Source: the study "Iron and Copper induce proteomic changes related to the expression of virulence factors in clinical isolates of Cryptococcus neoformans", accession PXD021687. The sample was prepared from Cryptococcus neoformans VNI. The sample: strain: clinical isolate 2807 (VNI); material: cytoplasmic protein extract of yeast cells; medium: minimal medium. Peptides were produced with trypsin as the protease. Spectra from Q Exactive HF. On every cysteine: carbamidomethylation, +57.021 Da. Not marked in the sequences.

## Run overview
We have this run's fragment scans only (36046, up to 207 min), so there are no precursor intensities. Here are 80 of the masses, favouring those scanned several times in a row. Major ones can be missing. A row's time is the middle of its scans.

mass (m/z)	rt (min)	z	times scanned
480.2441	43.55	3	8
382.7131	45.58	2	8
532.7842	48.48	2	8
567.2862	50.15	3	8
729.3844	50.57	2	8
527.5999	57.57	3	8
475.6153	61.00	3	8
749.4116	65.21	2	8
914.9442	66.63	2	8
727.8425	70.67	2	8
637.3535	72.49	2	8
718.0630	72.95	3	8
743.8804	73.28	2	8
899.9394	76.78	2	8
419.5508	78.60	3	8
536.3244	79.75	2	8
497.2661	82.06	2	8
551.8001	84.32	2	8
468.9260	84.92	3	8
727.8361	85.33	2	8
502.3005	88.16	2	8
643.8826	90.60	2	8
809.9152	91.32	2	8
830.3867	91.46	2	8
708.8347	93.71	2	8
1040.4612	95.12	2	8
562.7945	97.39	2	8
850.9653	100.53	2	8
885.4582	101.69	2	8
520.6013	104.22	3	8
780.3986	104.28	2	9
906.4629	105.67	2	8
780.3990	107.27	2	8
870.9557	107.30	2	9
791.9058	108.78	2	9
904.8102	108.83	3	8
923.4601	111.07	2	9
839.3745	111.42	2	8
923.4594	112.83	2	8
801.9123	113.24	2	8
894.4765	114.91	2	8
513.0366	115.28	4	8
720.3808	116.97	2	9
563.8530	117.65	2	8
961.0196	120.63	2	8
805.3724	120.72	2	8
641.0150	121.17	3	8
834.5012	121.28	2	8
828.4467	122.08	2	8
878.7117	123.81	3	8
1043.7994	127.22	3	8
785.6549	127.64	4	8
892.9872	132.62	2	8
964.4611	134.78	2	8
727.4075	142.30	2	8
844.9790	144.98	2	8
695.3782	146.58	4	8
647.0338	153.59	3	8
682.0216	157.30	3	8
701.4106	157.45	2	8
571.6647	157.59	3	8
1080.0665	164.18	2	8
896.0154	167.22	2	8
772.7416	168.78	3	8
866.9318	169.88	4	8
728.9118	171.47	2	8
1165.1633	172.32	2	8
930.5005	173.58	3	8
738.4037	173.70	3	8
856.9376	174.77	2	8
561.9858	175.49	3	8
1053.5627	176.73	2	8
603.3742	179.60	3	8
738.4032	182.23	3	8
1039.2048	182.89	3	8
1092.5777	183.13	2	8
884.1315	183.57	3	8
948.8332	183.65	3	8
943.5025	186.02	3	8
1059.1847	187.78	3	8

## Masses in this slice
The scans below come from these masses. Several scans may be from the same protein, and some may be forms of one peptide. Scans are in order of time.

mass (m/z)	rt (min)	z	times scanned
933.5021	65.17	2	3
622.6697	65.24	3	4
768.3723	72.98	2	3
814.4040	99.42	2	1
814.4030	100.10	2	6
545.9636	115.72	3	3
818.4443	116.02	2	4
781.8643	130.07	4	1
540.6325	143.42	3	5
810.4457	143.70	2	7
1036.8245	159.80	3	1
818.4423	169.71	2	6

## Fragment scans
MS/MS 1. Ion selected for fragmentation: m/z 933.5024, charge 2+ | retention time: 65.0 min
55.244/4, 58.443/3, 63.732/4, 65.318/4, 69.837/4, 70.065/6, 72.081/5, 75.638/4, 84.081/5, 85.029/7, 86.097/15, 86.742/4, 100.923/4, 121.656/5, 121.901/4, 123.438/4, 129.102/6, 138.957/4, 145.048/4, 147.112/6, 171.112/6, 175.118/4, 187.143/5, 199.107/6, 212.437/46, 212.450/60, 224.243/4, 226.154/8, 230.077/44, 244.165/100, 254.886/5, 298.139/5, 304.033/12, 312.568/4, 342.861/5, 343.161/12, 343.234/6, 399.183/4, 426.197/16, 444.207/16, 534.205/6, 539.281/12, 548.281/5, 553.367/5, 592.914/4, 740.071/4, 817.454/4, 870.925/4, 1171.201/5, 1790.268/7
Best hit: TSEESVDAAGRPLPLVPK (fairly high, 90%)
From: Extracellular metalloproteinase (CNAG_04735, J9VXZ9)
Fragment matches: imm P 70.065; imm V 72.081; imm K-NH3 84.081; imm L/I 86.097; y1-H2O 129.102; y1 147.112; y2-H2O 226.154; y2 244.165; y3 343.234; b5 534.205; y5 553.367

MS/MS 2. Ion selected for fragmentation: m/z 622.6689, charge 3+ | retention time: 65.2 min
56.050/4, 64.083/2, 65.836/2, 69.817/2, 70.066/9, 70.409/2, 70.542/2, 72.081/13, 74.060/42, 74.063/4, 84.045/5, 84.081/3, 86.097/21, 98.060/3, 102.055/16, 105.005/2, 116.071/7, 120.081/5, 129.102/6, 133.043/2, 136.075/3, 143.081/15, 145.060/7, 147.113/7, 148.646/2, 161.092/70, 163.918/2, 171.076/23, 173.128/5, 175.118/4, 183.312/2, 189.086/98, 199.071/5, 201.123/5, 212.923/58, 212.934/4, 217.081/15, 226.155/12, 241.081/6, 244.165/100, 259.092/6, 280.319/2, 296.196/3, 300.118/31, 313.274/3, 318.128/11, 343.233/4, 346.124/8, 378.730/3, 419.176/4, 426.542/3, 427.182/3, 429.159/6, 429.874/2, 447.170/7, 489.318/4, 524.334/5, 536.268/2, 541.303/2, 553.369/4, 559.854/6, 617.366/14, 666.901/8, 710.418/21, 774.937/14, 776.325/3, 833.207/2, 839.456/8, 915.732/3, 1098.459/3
The same neutral mass as scan 1, at another charge and at about the same time. The peaks in common include scan 1's y1, y2, y3 and y5.
Best hit: TSEESVDAAGRPLPLVPK (high, 99%)
From: Extracellular metalloproteinase (CNAG_04735, J9VXZ9)
Fragment matches: imm P 70.066; imm V 72.081; y1^2 74.060; imm E-H2O 84.045; imm K-NH3 84.081; imm L/I 86.097; imm E 102.055; y1-H2O 129.102; int(AA) 143.081; y1 147.113; a2 161.092; b2-H2O 171.076; b2 189.086; int(SE-H2O) 199.071; int(SE) 217.081; y2-H2O 226.155; int(EE-H2O) 241.081; y2 244.165; int(EE) 259.092; b3-H2O 300.118; b3 318.128; y3 343.233; int(SEE) 346.124; a4 419.176; b4-H2O 429.159; b4 447.170; y10^2 524.334; y5 553.369; y11^2 559.854; y12^2 617.366; y13^2 666.901; y14^2 710.418; y15^2 774.937; y16^2 839.456

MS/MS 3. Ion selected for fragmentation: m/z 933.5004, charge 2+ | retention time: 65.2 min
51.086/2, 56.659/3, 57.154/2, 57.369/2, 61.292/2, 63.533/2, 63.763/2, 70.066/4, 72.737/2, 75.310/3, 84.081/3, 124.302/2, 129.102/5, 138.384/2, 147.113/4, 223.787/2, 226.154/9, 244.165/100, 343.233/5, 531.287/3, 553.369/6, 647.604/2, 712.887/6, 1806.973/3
Same neutral mass as scan 2, in a different charge state and at about the same time. Shared peaks include that scan's y1, y2, y3 and y5.
Best hit: TSEESVDAAGRPLPLVPK (low, 60%); or something else (low, 40%)
From: Extracellular metalloproteinase (CNAG_04735, J9VXZ9), if the peptide is right
Fragment matches: imm P 70.066; imm K-NH3 84.081; y1-H2O 129.102; y1 147.113; y2-H2O 226.154; y2 244.165; y3 343.233; y5 553.369

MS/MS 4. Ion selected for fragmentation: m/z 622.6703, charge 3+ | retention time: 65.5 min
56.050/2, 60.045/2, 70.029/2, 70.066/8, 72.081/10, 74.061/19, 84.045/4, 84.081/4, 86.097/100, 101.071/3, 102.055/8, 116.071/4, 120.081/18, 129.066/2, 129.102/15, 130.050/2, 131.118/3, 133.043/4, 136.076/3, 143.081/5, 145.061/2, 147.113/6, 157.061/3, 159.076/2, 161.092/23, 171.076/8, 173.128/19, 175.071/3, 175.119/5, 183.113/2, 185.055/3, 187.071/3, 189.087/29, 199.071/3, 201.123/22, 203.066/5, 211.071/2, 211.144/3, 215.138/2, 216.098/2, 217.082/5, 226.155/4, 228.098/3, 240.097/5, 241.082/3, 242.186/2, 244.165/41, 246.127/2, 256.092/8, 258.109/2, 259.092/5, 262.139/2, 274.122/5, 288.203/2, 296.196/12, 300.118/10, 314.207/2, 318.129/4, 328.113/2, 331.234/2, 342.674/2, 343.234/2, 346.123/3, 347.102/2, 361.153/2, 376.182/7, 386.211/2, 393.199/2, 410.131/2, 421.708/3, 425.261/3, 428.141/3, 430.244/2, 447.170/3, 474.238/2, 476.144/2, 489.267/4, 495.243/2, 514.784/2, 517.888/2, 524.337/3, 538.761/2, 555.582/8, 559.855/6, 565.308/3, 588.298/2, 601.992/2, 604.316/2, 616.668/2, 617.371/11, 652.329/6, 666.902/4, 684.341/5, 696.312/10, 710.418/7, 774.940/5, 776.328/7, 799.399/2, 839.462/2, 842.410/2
Same neutral mass as scan 1, in a different charge state. The peaks in common include scan 1's y1, y2 and y3.
Best hit: TSEESVDAAGRPLPLVPK (high, 99%)
From: Extracellular metalloproteinase (CNAG_04735, J9VXZ9)
Fragment matches: imm S 60.045; imm P 70.066; imm V 72.081; y1^2 74.061; imm E-H2O 84.045; imm K-NH3 84.081; imm L/I 86.097; int(AG-CO) 101.071; imm E 102.055; int(AG) 129.066; y1-H2O 129.102; int(AA) 143.081; y1 147.113; int(DA-CO) 159.076; a2 161.092; b2-H2O 171.076; int(DA) 187.071; b2 189.087; int(SE-H2O) 199.071; int(PL) 211.144; int(SE) 217.082; y2-H2O 226.155; int(EE-H2O) 241.082; y2 244.165; int(DAA) 258.109; int(EE) 259.092; b3-H2O 300.118; b3 318.129; int(SEE-H2O) 328.113; y3 343.234; int(SEE) 346.123; b4 447.170; y10^2 524.337; y11^2 559.855; precursor-H2O^3 616.668; y12^2 617.371; y13^2 666.902; y14^2 710.418; y15^2 774.940; y16^2 839.462
Apparently also in the isolation window: LSICGEESFGTGSDHIR, 3+, precursor 622.29. Ions: y1 175.119; b2 201.123; y2 288.203; b3 314.207; y3 425.261; b4 474.238; y6 684.341; y8 842.410

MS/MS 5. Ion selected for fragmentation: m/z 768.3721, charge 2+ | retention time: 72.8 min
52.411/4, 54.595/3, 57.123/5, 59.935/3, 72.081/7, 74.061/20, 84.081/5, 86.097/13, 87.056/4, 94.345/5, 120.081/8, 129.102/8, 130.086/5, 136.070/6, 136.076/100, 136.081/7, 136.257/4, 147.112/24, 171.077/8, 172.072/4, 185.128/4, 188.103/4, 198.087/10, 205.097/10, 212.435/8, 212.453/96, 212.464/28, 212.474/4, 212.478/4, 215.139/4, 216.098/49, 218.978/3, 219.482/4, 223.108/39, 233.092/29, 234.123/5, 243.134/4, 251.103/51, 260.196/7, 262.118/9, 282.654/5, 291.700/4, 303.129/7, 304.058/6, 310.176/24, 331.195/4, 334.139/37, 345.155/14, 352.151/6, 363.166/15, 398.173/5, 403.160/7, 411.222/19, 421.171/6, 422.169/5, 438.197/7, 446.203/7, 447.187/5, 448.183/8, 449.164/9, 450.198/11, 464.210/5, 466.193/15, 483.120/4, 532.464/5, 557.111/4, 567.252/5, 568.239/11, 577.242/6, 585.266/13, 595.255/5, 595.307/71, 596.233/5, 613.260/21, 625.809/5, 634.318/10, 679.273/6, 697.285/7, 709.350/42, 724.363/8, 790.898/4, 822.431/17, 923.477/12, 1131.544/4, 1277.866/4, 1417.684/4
Best hit: YSTNFTINPSTYK (high, 99%)
From: Extracellular metalloproteinase (CNAG_04735, J9VXZ9)
Fragment matches: imm T 74.061; imm K-NH3 84.081; imm L/I 86.097; imm N 87.056; imm F 120.081; y1-H2O 129.102; y1-NH3 130.086; imm Y 136.076; y1 147.112; int(TN-CO) 188.103; int(TN-H2O) 198.087; int(TI) 215.139; int(TN) 216.098; a2 223.108; b2-H2O 233.092; int(NF-CO) 234.123; b2 251.103; int(NF) 262.118; int(STN) 303.129; y2 310.176; b3-H2O 334.139; int(TNF-H2O) 345.155; b3 352.151; int(TNF) 363.166; y3 411.222; a4 438.197; b4-H2O 448.183; b4-NH3 449.164; int(STNF) 450.198; int(TNFT) 464.210; b4 466.193; a5 585.266; b5-H2O 595.255; y5 595.307; b5-NH3 596.233; b5 613.260; y11-H2O^2 634.318; b6-NH3 697.285; y6 709.350; y7 822.431; y8 923.477

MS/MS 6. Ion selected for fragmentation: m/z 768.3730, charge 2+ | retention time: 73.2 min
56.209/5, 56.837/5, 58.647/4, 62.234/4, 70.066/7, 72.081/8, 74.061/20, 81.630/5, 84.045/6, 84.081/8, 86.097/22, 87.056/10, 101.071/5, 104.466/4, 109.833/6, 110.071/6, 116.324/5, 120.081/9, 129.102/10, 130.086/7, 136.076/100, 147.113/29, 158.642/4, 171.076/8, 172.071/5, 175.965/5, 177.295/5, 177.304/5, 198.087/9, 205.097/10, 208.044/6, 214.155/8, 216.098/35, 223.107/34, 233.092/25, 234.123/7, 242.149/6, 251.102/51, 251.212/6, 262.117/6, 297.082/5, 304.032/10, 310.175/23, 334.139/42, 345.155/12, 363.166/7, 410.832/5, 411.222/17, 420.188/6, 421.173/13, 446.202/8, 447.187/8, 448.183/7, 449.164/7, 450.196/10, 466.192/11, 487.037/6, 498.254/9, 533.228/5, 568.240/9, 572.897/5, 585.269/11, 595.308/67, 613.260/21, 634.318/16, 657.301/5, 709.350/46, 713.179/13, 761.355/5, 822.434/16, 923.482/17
Same precursor as scan 5 and at about the same time. Shared peaks include scan 5's b5, y1, y2, y3, y5, y6, y7 and y8.
Best hit: YSTNFTINPSTYK (high, 99%)
From: Extracellular metalloproteinase (CNAG_04735, J9VXZ9)
Fragment matches: imm P 70.066; imm T 74.061; imm K-NH3 84.081; imm L/I 86.097; imm N 87.056; imm F 120.081; y1-H2O 129.102; y1-NH3 130.086; imm Y 136.076; y1 147.113; int(TN-H2O) 198.087; int(TN) 216.098; a2 223.107; b2-H2O 233.092; int(NF-CO) 234.123; b2 251.102; int(NF) 262.117; y2 310.175; b3-H2O 334.139; int(TNF-H2O) 345.155; int(TNF) 363.166; y3 411.222; b4-H2O 448.183; b4-NH3 449.164; int(STNF) 450.196; b4 466.192; y4 498.254; a5 585.269; y5 595.308; b5 613.260; y11-H2O^2 634.318; y6 709.350; y7 822.434; y8 923.482

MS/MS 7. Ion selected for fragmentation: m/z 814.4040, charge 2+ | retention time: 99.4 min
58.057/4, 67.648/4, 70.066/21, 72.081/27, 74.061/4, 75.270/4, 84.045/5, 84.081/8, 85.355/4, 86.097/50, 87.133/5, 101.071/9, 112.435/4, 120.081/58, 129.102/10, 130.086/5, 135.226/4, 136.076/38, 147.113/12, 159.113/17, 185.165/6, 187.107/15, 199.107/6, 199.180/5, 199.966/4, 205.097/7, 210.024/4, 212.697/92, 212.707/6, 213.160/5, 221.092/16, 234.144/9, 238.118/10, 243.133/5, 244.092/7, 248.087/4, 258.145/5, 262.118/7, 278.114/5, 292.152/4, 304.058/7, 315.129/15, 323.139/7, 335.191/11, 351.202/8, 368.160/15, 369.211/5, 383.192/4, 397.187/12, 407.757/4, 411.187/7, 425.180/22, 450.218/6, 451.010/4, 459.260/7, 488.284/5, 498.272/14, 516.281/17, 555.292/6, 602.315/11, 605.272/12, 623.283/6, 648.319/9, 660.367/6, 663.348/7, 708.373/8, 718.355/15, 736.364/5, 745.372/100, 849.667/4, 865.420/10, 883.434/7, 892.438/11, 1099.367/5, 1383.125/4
Best hit: YGFGPTLFPPTDTSK (high, 99%)
From: Extracellular metalloproteinase (CNAG_04735, J9VXZ9)
Fragment matches: imm P 70.066; imm T 74.061; imm K-NH3 84.081; imm L/I 86.097; imm F 120.081; y1-H2O 129.102; y1-NH3 130.086; imm Y 136.076; y1 147.113; int(PT) 199.107; int(GF) 205.097; b2 221.092; y2 234.144; int(GFG) 262.118; y3 335.191; b3 368.160; int(GPTL) 369.211; a4 397.187; int(PPTD) 411.187; b4 425.180; y4 450.218; int(PTLF) 459.260; y11^2 602.315; b6-H2O 605.272; b6 623.283; y6 648.319; a7 708.373; b7-H2O 718.355; b7 736.364; y7 745.372; b8-H2O 865.420; b8 883.434; y8 892.438

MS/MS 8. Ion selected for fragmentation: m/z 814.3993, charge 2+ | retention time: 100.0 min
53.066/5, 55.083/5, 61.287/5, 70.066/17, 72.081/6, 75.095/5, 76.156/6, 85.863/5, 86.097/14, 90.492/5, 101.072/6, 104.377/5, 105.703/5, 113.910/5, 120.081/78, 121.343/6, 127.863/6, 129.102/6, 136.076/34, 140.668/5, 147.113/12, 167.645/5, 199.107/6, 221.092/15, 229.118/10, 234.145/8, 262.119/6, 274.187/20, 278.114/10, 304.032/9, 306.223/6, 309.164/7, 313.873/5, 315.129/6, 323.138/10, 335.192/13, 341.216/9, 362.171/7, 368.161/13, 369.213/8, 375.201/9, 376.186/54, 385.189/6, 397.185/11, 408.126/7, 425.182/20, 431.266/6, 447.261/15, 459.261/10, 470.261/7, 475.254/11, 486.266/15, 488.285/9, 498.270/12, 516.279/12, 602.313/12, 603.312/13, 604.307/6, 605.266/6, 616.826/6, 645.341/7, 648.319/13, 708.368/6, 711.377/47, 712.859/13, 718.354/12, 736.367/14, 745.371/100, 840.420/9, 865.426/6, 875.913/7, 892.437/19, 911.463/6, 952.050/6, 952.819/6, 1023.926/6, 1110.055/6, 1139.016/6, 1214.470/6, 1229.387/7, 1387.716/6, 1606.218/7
Same precursor as scan 7. Recurring here: that scan's b7, y1, y2, y3, y6, y7, y8 and y11^2.
Best hit: YGFGPTLFPPTDTSK (fairly high, 90%)
From: Extracellular metalloproteinase (CNAG_04735, J9VXZ9)
Fragment matches: imm P 70.066; imm L/I 86.097; imm F 120.081; y1-H2O 129.102; imm Y 136.076; y1 147.113; int(PT) 199.107; b2 221.092; y2 234.145; int(GFG) 262.119; y3 335.192; b3 368.161; int(GPTL) 369.213; a4 397.185; b4 425.182; int(PTLF) 459.261; y11^2 602.313; b6-H2O 605.266; y6 648.319; a7 708.368; b7-H2O 718.354; b7 736.367; y7 745.371; b8-H2O 865.426; y8 892.437

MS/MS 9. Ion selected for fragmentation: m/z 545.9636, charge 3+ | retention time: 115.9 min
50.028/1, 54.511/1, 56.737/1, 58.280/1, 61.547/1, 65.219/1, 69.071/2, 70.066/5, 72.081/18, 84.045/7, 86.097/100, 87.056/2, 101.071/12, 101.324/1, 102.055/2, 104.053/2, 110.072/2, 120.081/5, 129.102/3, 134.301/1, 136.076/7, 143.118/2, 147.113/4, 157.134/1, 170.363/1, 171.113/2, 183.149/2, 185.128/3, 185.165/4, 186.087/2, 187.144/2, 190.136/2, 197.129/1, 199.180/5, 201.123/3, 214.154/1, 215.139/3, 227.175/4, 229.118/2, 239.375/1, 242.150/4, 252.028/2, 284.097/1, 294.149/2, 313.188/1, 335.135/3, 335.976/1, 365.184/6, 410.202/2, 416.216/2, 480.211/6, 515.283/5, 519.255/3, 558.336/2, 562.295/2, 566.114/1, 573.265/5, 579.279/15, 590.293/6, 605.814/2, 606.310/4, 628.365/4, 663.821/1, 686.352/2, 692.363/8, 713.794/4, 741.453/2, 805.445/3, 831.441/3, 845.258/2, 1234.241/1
Best hit: YGNALAIQLIVDAM(ox)K (high, 99%)
From: Extracellular metalloproteinase (CNAG_04735, J9VXZ9)
Fragment matches: imm V 72.081; imm Q-NH3 84.045; imm L/I 86.097; imm N 87.056; imm Q 101.071; imm M 104.053; y1-H2O 129.102; imm Y 136.076; y1 147.113; int(AL-CO) 157.134; int(AL) 185.128; int(NA) 186.087; int(LI-CO) 199.180; int(IQ-CO) 214.154; int(LI) 227.175; int(IQ) 242.150; y2 294.149; int(AIQ) 313.188; b3 335.135; y3 365.184; y4-CH4SO 416.216; y4 480.211; y9-NH3^2 515.283; b5 519.255; a6 562.295; b6-NH3 573.265; y5 579.279; b6 590.293; y6-CH4SO 628.365; b7-NH3 686.352; y6 692.363; y7-CH4SO 741.453; y7 805.445; b8 831.441

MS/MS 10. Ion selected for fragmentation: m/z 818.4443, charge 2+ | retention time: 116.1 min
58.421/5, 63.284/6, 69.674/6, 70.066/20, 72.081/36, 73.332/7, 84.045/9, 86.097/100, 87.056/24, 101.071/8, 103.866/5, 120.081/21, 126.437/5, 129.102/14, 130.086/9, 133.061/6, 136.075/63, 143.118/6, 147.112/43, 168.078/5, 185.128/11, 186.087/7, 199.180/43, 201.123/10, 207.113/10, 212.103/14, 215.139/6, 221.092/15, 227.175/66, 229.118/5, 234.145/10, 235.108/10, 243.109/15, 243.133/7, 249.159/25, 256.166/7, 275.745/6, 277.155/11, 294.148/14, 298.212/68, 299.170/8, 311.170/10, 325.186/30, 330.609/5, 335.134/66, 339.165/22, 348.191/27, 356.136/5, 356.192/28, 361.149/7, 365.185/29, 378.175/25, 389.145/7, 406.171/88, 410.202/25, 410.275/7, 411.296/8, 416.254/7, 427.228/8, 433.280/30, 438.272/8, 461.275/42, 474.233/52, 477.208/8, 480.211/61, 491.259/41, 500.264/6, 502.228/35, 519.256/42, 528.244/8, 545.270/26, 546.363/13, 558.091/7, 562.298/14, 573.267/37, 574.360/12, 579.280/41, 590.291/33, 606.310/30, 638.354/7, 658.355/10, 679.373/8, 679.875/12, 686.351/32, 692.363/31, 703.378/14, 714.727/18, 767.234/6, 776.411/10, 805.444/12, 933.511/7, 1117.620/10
The same neutral mass as scan 9, at another charge and at about the same time. The peaks in common include that scan's b6, y1, y2, y3, y4, y5, y6 and y7.
Best hit: YGNALAIQLIVDAM(ox)K (high, 99%)
From: Extracellular metalloproteinase (CNAG_04735, J9VXZ9)
Fragment matches: imm V 72.081; imm Q-NH3 84.045; imm L/I 86.097; imm N 87.056; imm Q 101.071; y1-H2O 129.102; y1-NH3 130.086; imm Y 136.075; y1 147.112; int(AL) 185.128; int(NA) 186.087; int(LI-CO) 199.180; b2 221.092; int(LI) 227.175; int(GNA) 243.109; int(ALA) 256.166; y2 294.148; int(LAI) 298.212; int(NAL) 299.170; b3 335.134; int(GNAL) 356.192; y3 365.185; a4 378.175; b4-NH3 389.145; b4 406.171; y4 480.211; a5 491.259; b5-NH3 502.228; b5 519.256; a6 562.298; b6-NH3 573.267; y5 579.280; b6 590.291; b7-NH3 686.351; y6 692.363; b7 703.378; y7 805.444; y8 933.511; y10 1117.620

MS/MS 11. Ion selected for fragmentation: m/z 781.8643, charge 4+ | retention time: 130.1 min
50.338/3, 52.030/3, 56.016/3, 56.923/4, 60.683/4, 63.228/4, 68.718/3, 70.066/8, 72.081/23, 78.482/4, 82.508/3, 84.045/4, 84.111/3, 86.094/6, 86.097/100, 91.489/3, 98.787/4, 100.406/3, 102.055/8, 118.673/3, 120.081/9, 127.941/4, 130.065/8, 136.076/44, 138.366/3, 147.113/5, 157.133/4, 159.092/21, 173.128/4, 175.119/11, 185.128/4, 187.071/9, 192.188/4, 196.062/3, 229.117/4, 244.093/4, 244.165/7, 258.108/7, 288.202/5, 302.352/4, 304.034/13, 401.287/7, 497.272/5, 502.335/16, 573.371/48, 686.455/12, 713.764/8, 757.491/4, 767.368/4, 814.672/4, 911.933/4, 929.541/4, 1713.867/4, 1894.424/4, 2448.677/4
Best hit: LTGGPANSGCLGYGEAGGM(ox)GEGWGDAIATLIR (fairly high, 90%)
From: Extracellular metalloproteinase (CNAG_04735, J9VXZ9)
Fragment matches: imm P 70.066; imm E-H2O 84.045; imm L/I 86.097; imm E 102.055; imm Y 136.076; int(AI-CO) 157.133; imm W 159.092; y1 175.119; int(AI) 185.128; int(GE) 187.071; int(GEG) 244.093; a3 244.165; int(GEA) 258.108; y2 288.202; y3 401.287; b6 497.272; y4 502.335; y5 573.371; y6 686.455; y7 757.491; y9 929.541

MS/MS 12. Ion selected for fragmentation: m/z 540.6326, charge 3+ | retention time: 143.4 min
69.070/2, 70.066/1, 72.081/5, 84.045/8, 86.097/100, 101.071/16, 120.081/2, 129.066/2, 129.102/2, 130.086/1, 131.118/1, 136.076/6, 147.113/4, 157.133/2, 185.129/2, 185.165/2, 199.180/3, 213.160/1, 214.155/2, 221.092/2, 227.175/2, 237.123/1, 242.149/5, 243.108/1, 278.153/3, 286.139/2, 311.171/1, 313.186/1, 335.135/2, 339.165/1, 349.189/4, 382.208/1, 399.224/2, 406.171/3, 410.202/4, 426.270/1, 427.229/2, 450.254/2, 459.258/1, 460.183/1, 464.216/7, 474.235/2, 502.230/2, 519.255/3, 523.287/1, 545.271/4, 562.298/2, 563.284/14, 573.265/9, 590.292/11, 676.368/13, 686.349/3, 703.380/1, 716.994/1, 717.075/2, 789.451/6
Relative to scan 9, the neutral mass is about 15.99 Da lighter. Shared peaks include scan 9's b3, b5, b6 and y1. Shifted by that mass: scan 9's y2 to 278.153, y3 to 349.189, y4 to 464.216, y5 to 563.284, y6 to 676.368.
Best hit: YGNALAIQLIVDAMK (high, 99%)
From: Extracellular metalloproteinase (CNAG_04735, J9VXZ9)
Fragment matches: imm V 72.081; imm Q-NH3 84.045; imm L/I 86.097; imm Q 101.071; y1-H2O 129.102; y1-NH3 130.086; imm Y 136.076; y1 147.113; int(AL-CO) 157.133; int(AL) 185.129; int(IV-CO) 185.165; int(LI-CO) 199.180; int(IV) 213.160; int(IQ-CO) 214.155; b2 221.092; int(LI) 227.175; int(IQ) 242.149; int(GNA) 243.108; y2 278.153; int(VDA) 286.139; int(AIQ) 313.186; b3 335.135; y3 349.189; int(IVDA) 399.224; b4 406.171; int(LAIQ) 426.270; y8-H2O^2 450.254; y8^2 459.258; y4 464.216; b5-NH3 502.230; b5 519.255; y5-H2O 545.271; a6 562.298; y5 563.284; b6-NH3 573.265; b6 590.292; y6 676.368; b7-NH3 686.349; b7 703.380; y7 789.451

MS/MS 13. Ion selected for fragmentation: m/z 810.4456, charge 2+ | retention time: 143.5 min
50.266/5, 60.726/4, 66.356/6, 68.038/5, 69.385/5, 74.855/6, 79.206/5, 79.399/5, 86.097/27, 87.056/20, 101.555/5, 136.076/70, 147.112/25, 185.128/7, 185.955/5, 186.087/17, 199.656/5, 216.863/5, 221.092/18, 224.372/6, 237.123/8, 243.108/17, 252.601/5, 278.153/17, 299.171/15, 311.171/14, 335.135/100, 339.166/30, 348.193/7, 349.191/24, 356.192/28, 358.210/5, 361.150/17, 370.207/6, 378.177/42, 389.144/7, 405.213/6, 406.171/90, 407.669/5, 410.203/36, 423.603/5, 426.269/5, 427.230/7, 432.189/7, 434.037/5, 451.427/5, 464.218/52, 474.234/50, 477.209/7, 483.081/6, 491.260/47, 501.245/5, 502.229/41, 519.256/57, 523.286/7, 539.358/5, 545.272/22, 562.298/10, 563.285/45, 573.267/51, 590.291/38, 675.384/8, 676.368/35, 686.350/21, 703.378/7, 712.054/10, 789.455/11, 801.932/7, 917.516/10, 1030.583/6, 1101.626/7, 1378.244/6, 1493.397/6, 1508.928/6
Same neutral mass as scan 12, in a different charge state and at about the same time. The peaks in common include scan 12's b7, y1, y2, y3, y4, y5, y6 and y7.
Best hit: YGNALAIQLIVDAMK (high, 99%)
From: Extracellular metalloproteinase (CNAG_04735, J9VXZ9)
Fragment matches: imm L/I 86.097; imm N 87.056; imm Y 136.076; y1 147.112; int(AL) 185.128; int(NA) 186.087; b2 221.092; int(GNA) 243.108; y2 278.153; int(NAL) 299.171; b3 335.135; y3 349.191; int(GNAL) 356.192; int(NALA) 370.207; a4 378.177; b4-NH3 389.144; b4 406.171; int(LAIQ) 426.269; y4 464.218; a5 491.260; b5-H2O 501.245; b5-NH3 502.229; b5 519.256; y5-H2O 545.272; a6 562.298; y5 563.285; b6-NH3 573.267; b6 590.291; a7 675.384; y6 676.368; b7-NH3 686.350; b7 703.378; y7 789.455; precursor-NH3^2 801.932; y8 917.516; y9 1030.583; y10 1101.626

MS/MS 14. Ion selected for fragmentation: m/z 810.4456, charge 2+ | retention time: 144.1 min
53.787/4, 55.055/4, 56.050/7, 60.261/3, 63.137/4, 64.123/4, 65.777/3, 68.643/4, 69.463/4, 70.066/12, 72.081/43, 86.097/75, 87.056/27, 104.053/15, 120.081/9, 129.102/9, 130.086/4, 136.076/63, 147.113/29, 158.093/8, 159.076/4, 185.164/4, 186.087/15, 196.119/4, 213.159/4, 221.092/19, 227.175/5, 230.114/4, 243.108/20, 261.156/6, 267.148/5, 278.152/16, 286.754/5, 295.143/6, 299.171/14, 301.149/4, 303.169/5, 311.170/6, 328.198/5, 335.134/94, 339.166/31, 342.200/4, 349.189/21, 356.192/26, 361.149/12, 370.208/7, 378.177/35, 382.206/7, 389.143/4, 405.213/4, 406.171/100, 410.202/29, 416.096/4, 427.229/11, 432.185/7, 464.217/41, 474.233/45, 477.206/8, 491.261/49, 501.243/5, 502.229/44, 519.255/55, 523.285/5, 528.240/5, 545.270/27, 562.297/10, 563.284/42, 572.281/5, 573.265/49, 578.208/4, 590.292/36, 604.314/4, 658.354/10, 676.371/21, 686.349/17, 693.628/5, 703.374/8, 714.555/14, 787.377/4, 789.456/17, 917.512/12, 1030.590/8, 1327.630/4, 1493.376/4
The same precursor as scan 13. Recurring here: that scan's y2, y3, y4, y5, y6, y7, y8 and y9.
Best hit: YGNALAIQLIVDAMK (high, 99%)
From: Extracellular metalloproteinase (CNAG_04735, J9VXZ9)
Fragment matches: imm V 72.081; imm L/I 86.097; imm N 87.056; imm M 104.053; y1-H2O 129.102; y1-NH3 130.086; imm Y 136.076; y1 147.113; int(NA-CO) 158.093; int(IV-CO) 185.164; int(NA) 186.087; int(IV) 213.159; b2 221.092; int(LI) 227.175; int(GNA) 243.108; y2 278.152; int(NAL) 299.171; b3 335.134; y3 349.189; int(GNAL) 356.192; int(NALA) 370.208; a4 378.177; b4-NH3 389.143; b4 406.171; y4 464.217; a5 491.261; b5-H2O 501.243; b5-NH3 502.229; b5 519.255; y5-H2O 545.270; a6 562.297; y5 563.284; b6-H2O 572.281; b6-NH3 573.265; b6 590.292; y6-H2O 658.354; y6 676.371; b7-NH3 686.349; b7 703.374; y7 789.456; y8 917.512; y9 1030.590

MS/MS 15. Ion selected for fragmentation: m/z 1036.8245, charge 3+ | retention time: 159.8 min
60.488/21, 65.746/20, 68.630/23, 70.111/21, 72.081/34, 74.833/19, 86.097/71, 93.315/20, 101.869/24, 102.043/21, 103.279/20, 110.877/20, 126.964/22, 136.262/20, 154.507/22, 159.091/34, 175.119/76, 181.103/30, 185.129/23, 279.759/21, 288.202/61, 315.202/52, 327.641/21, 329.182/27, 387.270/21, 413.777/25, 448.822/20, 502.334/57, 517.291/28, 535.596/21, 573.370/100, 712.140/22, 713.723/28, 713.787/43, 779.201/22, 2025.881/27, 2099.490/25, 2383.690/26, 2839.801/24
Compared with scan 11, the neutral mass is about 15.98 Da lighter. Shared peaks include that scan's y1, y2, y4 and y5.
Best hit: LTGGPANSGCLGYGEAGGMGEGWGDAIATLIR (low, 60%); or something else (low, 40%)
From: Extracellular metalloproteinase (CNAG_04735, J9VXZ9), if the peptide is right
Fragment matches: imm L/I 86.097; imm W 159.091; y1 175.119; y2 288.202; b4 329.182; y4 502.334; y5 573.370

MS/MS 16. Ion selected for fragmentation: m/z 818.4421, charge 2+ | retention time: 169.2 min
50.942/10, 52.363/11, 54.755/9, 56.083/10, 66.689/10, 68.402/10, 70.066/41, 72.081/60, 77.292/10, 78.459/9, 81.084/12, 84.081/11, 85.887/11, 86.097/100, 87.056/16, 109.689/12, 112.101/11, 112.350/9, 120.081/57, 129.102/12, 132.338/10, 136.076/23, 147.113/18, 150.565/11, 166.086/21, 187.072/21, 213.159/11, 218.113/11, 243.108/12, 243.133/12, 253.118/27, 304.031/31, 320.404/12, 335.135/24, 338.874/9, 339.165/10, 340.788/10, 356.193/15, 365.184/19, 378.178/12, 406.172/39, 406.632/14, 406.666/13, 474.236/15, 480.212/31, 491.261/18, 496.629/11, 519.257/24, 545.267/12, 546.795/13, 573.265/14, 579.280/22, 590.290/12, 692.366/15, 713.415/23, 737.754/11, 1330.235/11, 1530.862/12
The same neutral mass as scan 9, at another charge, but 53 min later. Shared peaks include that scan's b3, b5, b6, y1, y3, y4, y5 and y6.
Best hit: YGNALAIQLIVDAM(ox)K (high, 99%)
From: Extracellular metalloproteinase (CNAG_04735, J9VXZ9)
Fragment matches: imm V 72.081; imm K-NH3 84.081; imm L/I 86.097; imm N 87.056; y1-H2O 129.102; imm Y 136.076; y1 147.113; int(GNA) 243.108; b3 335.135; int(GNAL) 356.193; y3 365.184; a4 378.178; b4 406.172; y4 480.212; a5 491.261; b5 519.257; b6-NH3 573.265; y5 579.280; b6 590.290; y6 692.366

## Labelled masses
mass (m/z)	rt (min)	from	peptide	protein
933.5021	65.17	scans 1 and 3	TSEESVDAAGRPLPLVPK	Extracellular metalloproteinase (J9VXZ9)
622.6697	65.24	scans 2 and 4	TSEESVDAAGRPLPLVPK	Extracellular metalloproteinase (J9VXZ9)
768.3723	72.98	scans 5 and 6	YSTNFTINPSTYK	Extracellular metalloproteinase (J9VXZ9)
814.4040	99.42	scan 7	YGFGPTLFPPTDTSK	Extracellular metalloproteinase (J9VXZ9)
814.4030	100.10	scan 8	YGFGPTLFPPTDTSK	Extracellular metalloproteinase (J9VXZ9)
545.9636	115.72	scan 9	YGNALAIQLIVDAM(ox)K	Extracellular metalloproteinase (J9VXZ9)
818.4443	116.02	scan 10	YGNALAIQLIVDAM(ox)K	Extracellular metalloproteinase (J9VXZ9)
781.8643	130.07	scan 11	LTGGPANSGCLGYGEAGGM(ox)GEGWGDAIATLIR	Extracellular metalloproteinase (J9VXZ9)
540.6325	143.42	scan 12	YGNALAIQLIVDAMK	Extracellular metalloproteinase (J9VXZ9)
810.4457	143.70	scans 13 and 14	YGNALAIQLIVDAMK	Extracellular metalloproteinase (J9VXZ9)
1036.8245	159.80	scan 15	LTGGPANSGCLGYGEAGGMGEGWGDAIATLIR (uncertain)	Extracellular metalloproteinase (J9VXZ9), if the peptide is right
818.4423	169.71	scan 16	YGNALAIQLIVDAM(ox)K	Extracellular metalloproteinase (J9VXZ9)

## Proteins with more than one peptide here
- Scans 1, 2, 4, 5, 6, 7, 8, 9, 10, 11, 12, 13, 14 and 16: 5 peptides of Extracellular metalloproteinase (CNAG_04735, J9VXZ9). These scans cover residues 596-627, 660-672, 704-718 and 726-758 of its 831 residues. Scans 3 and 15 may belong here too.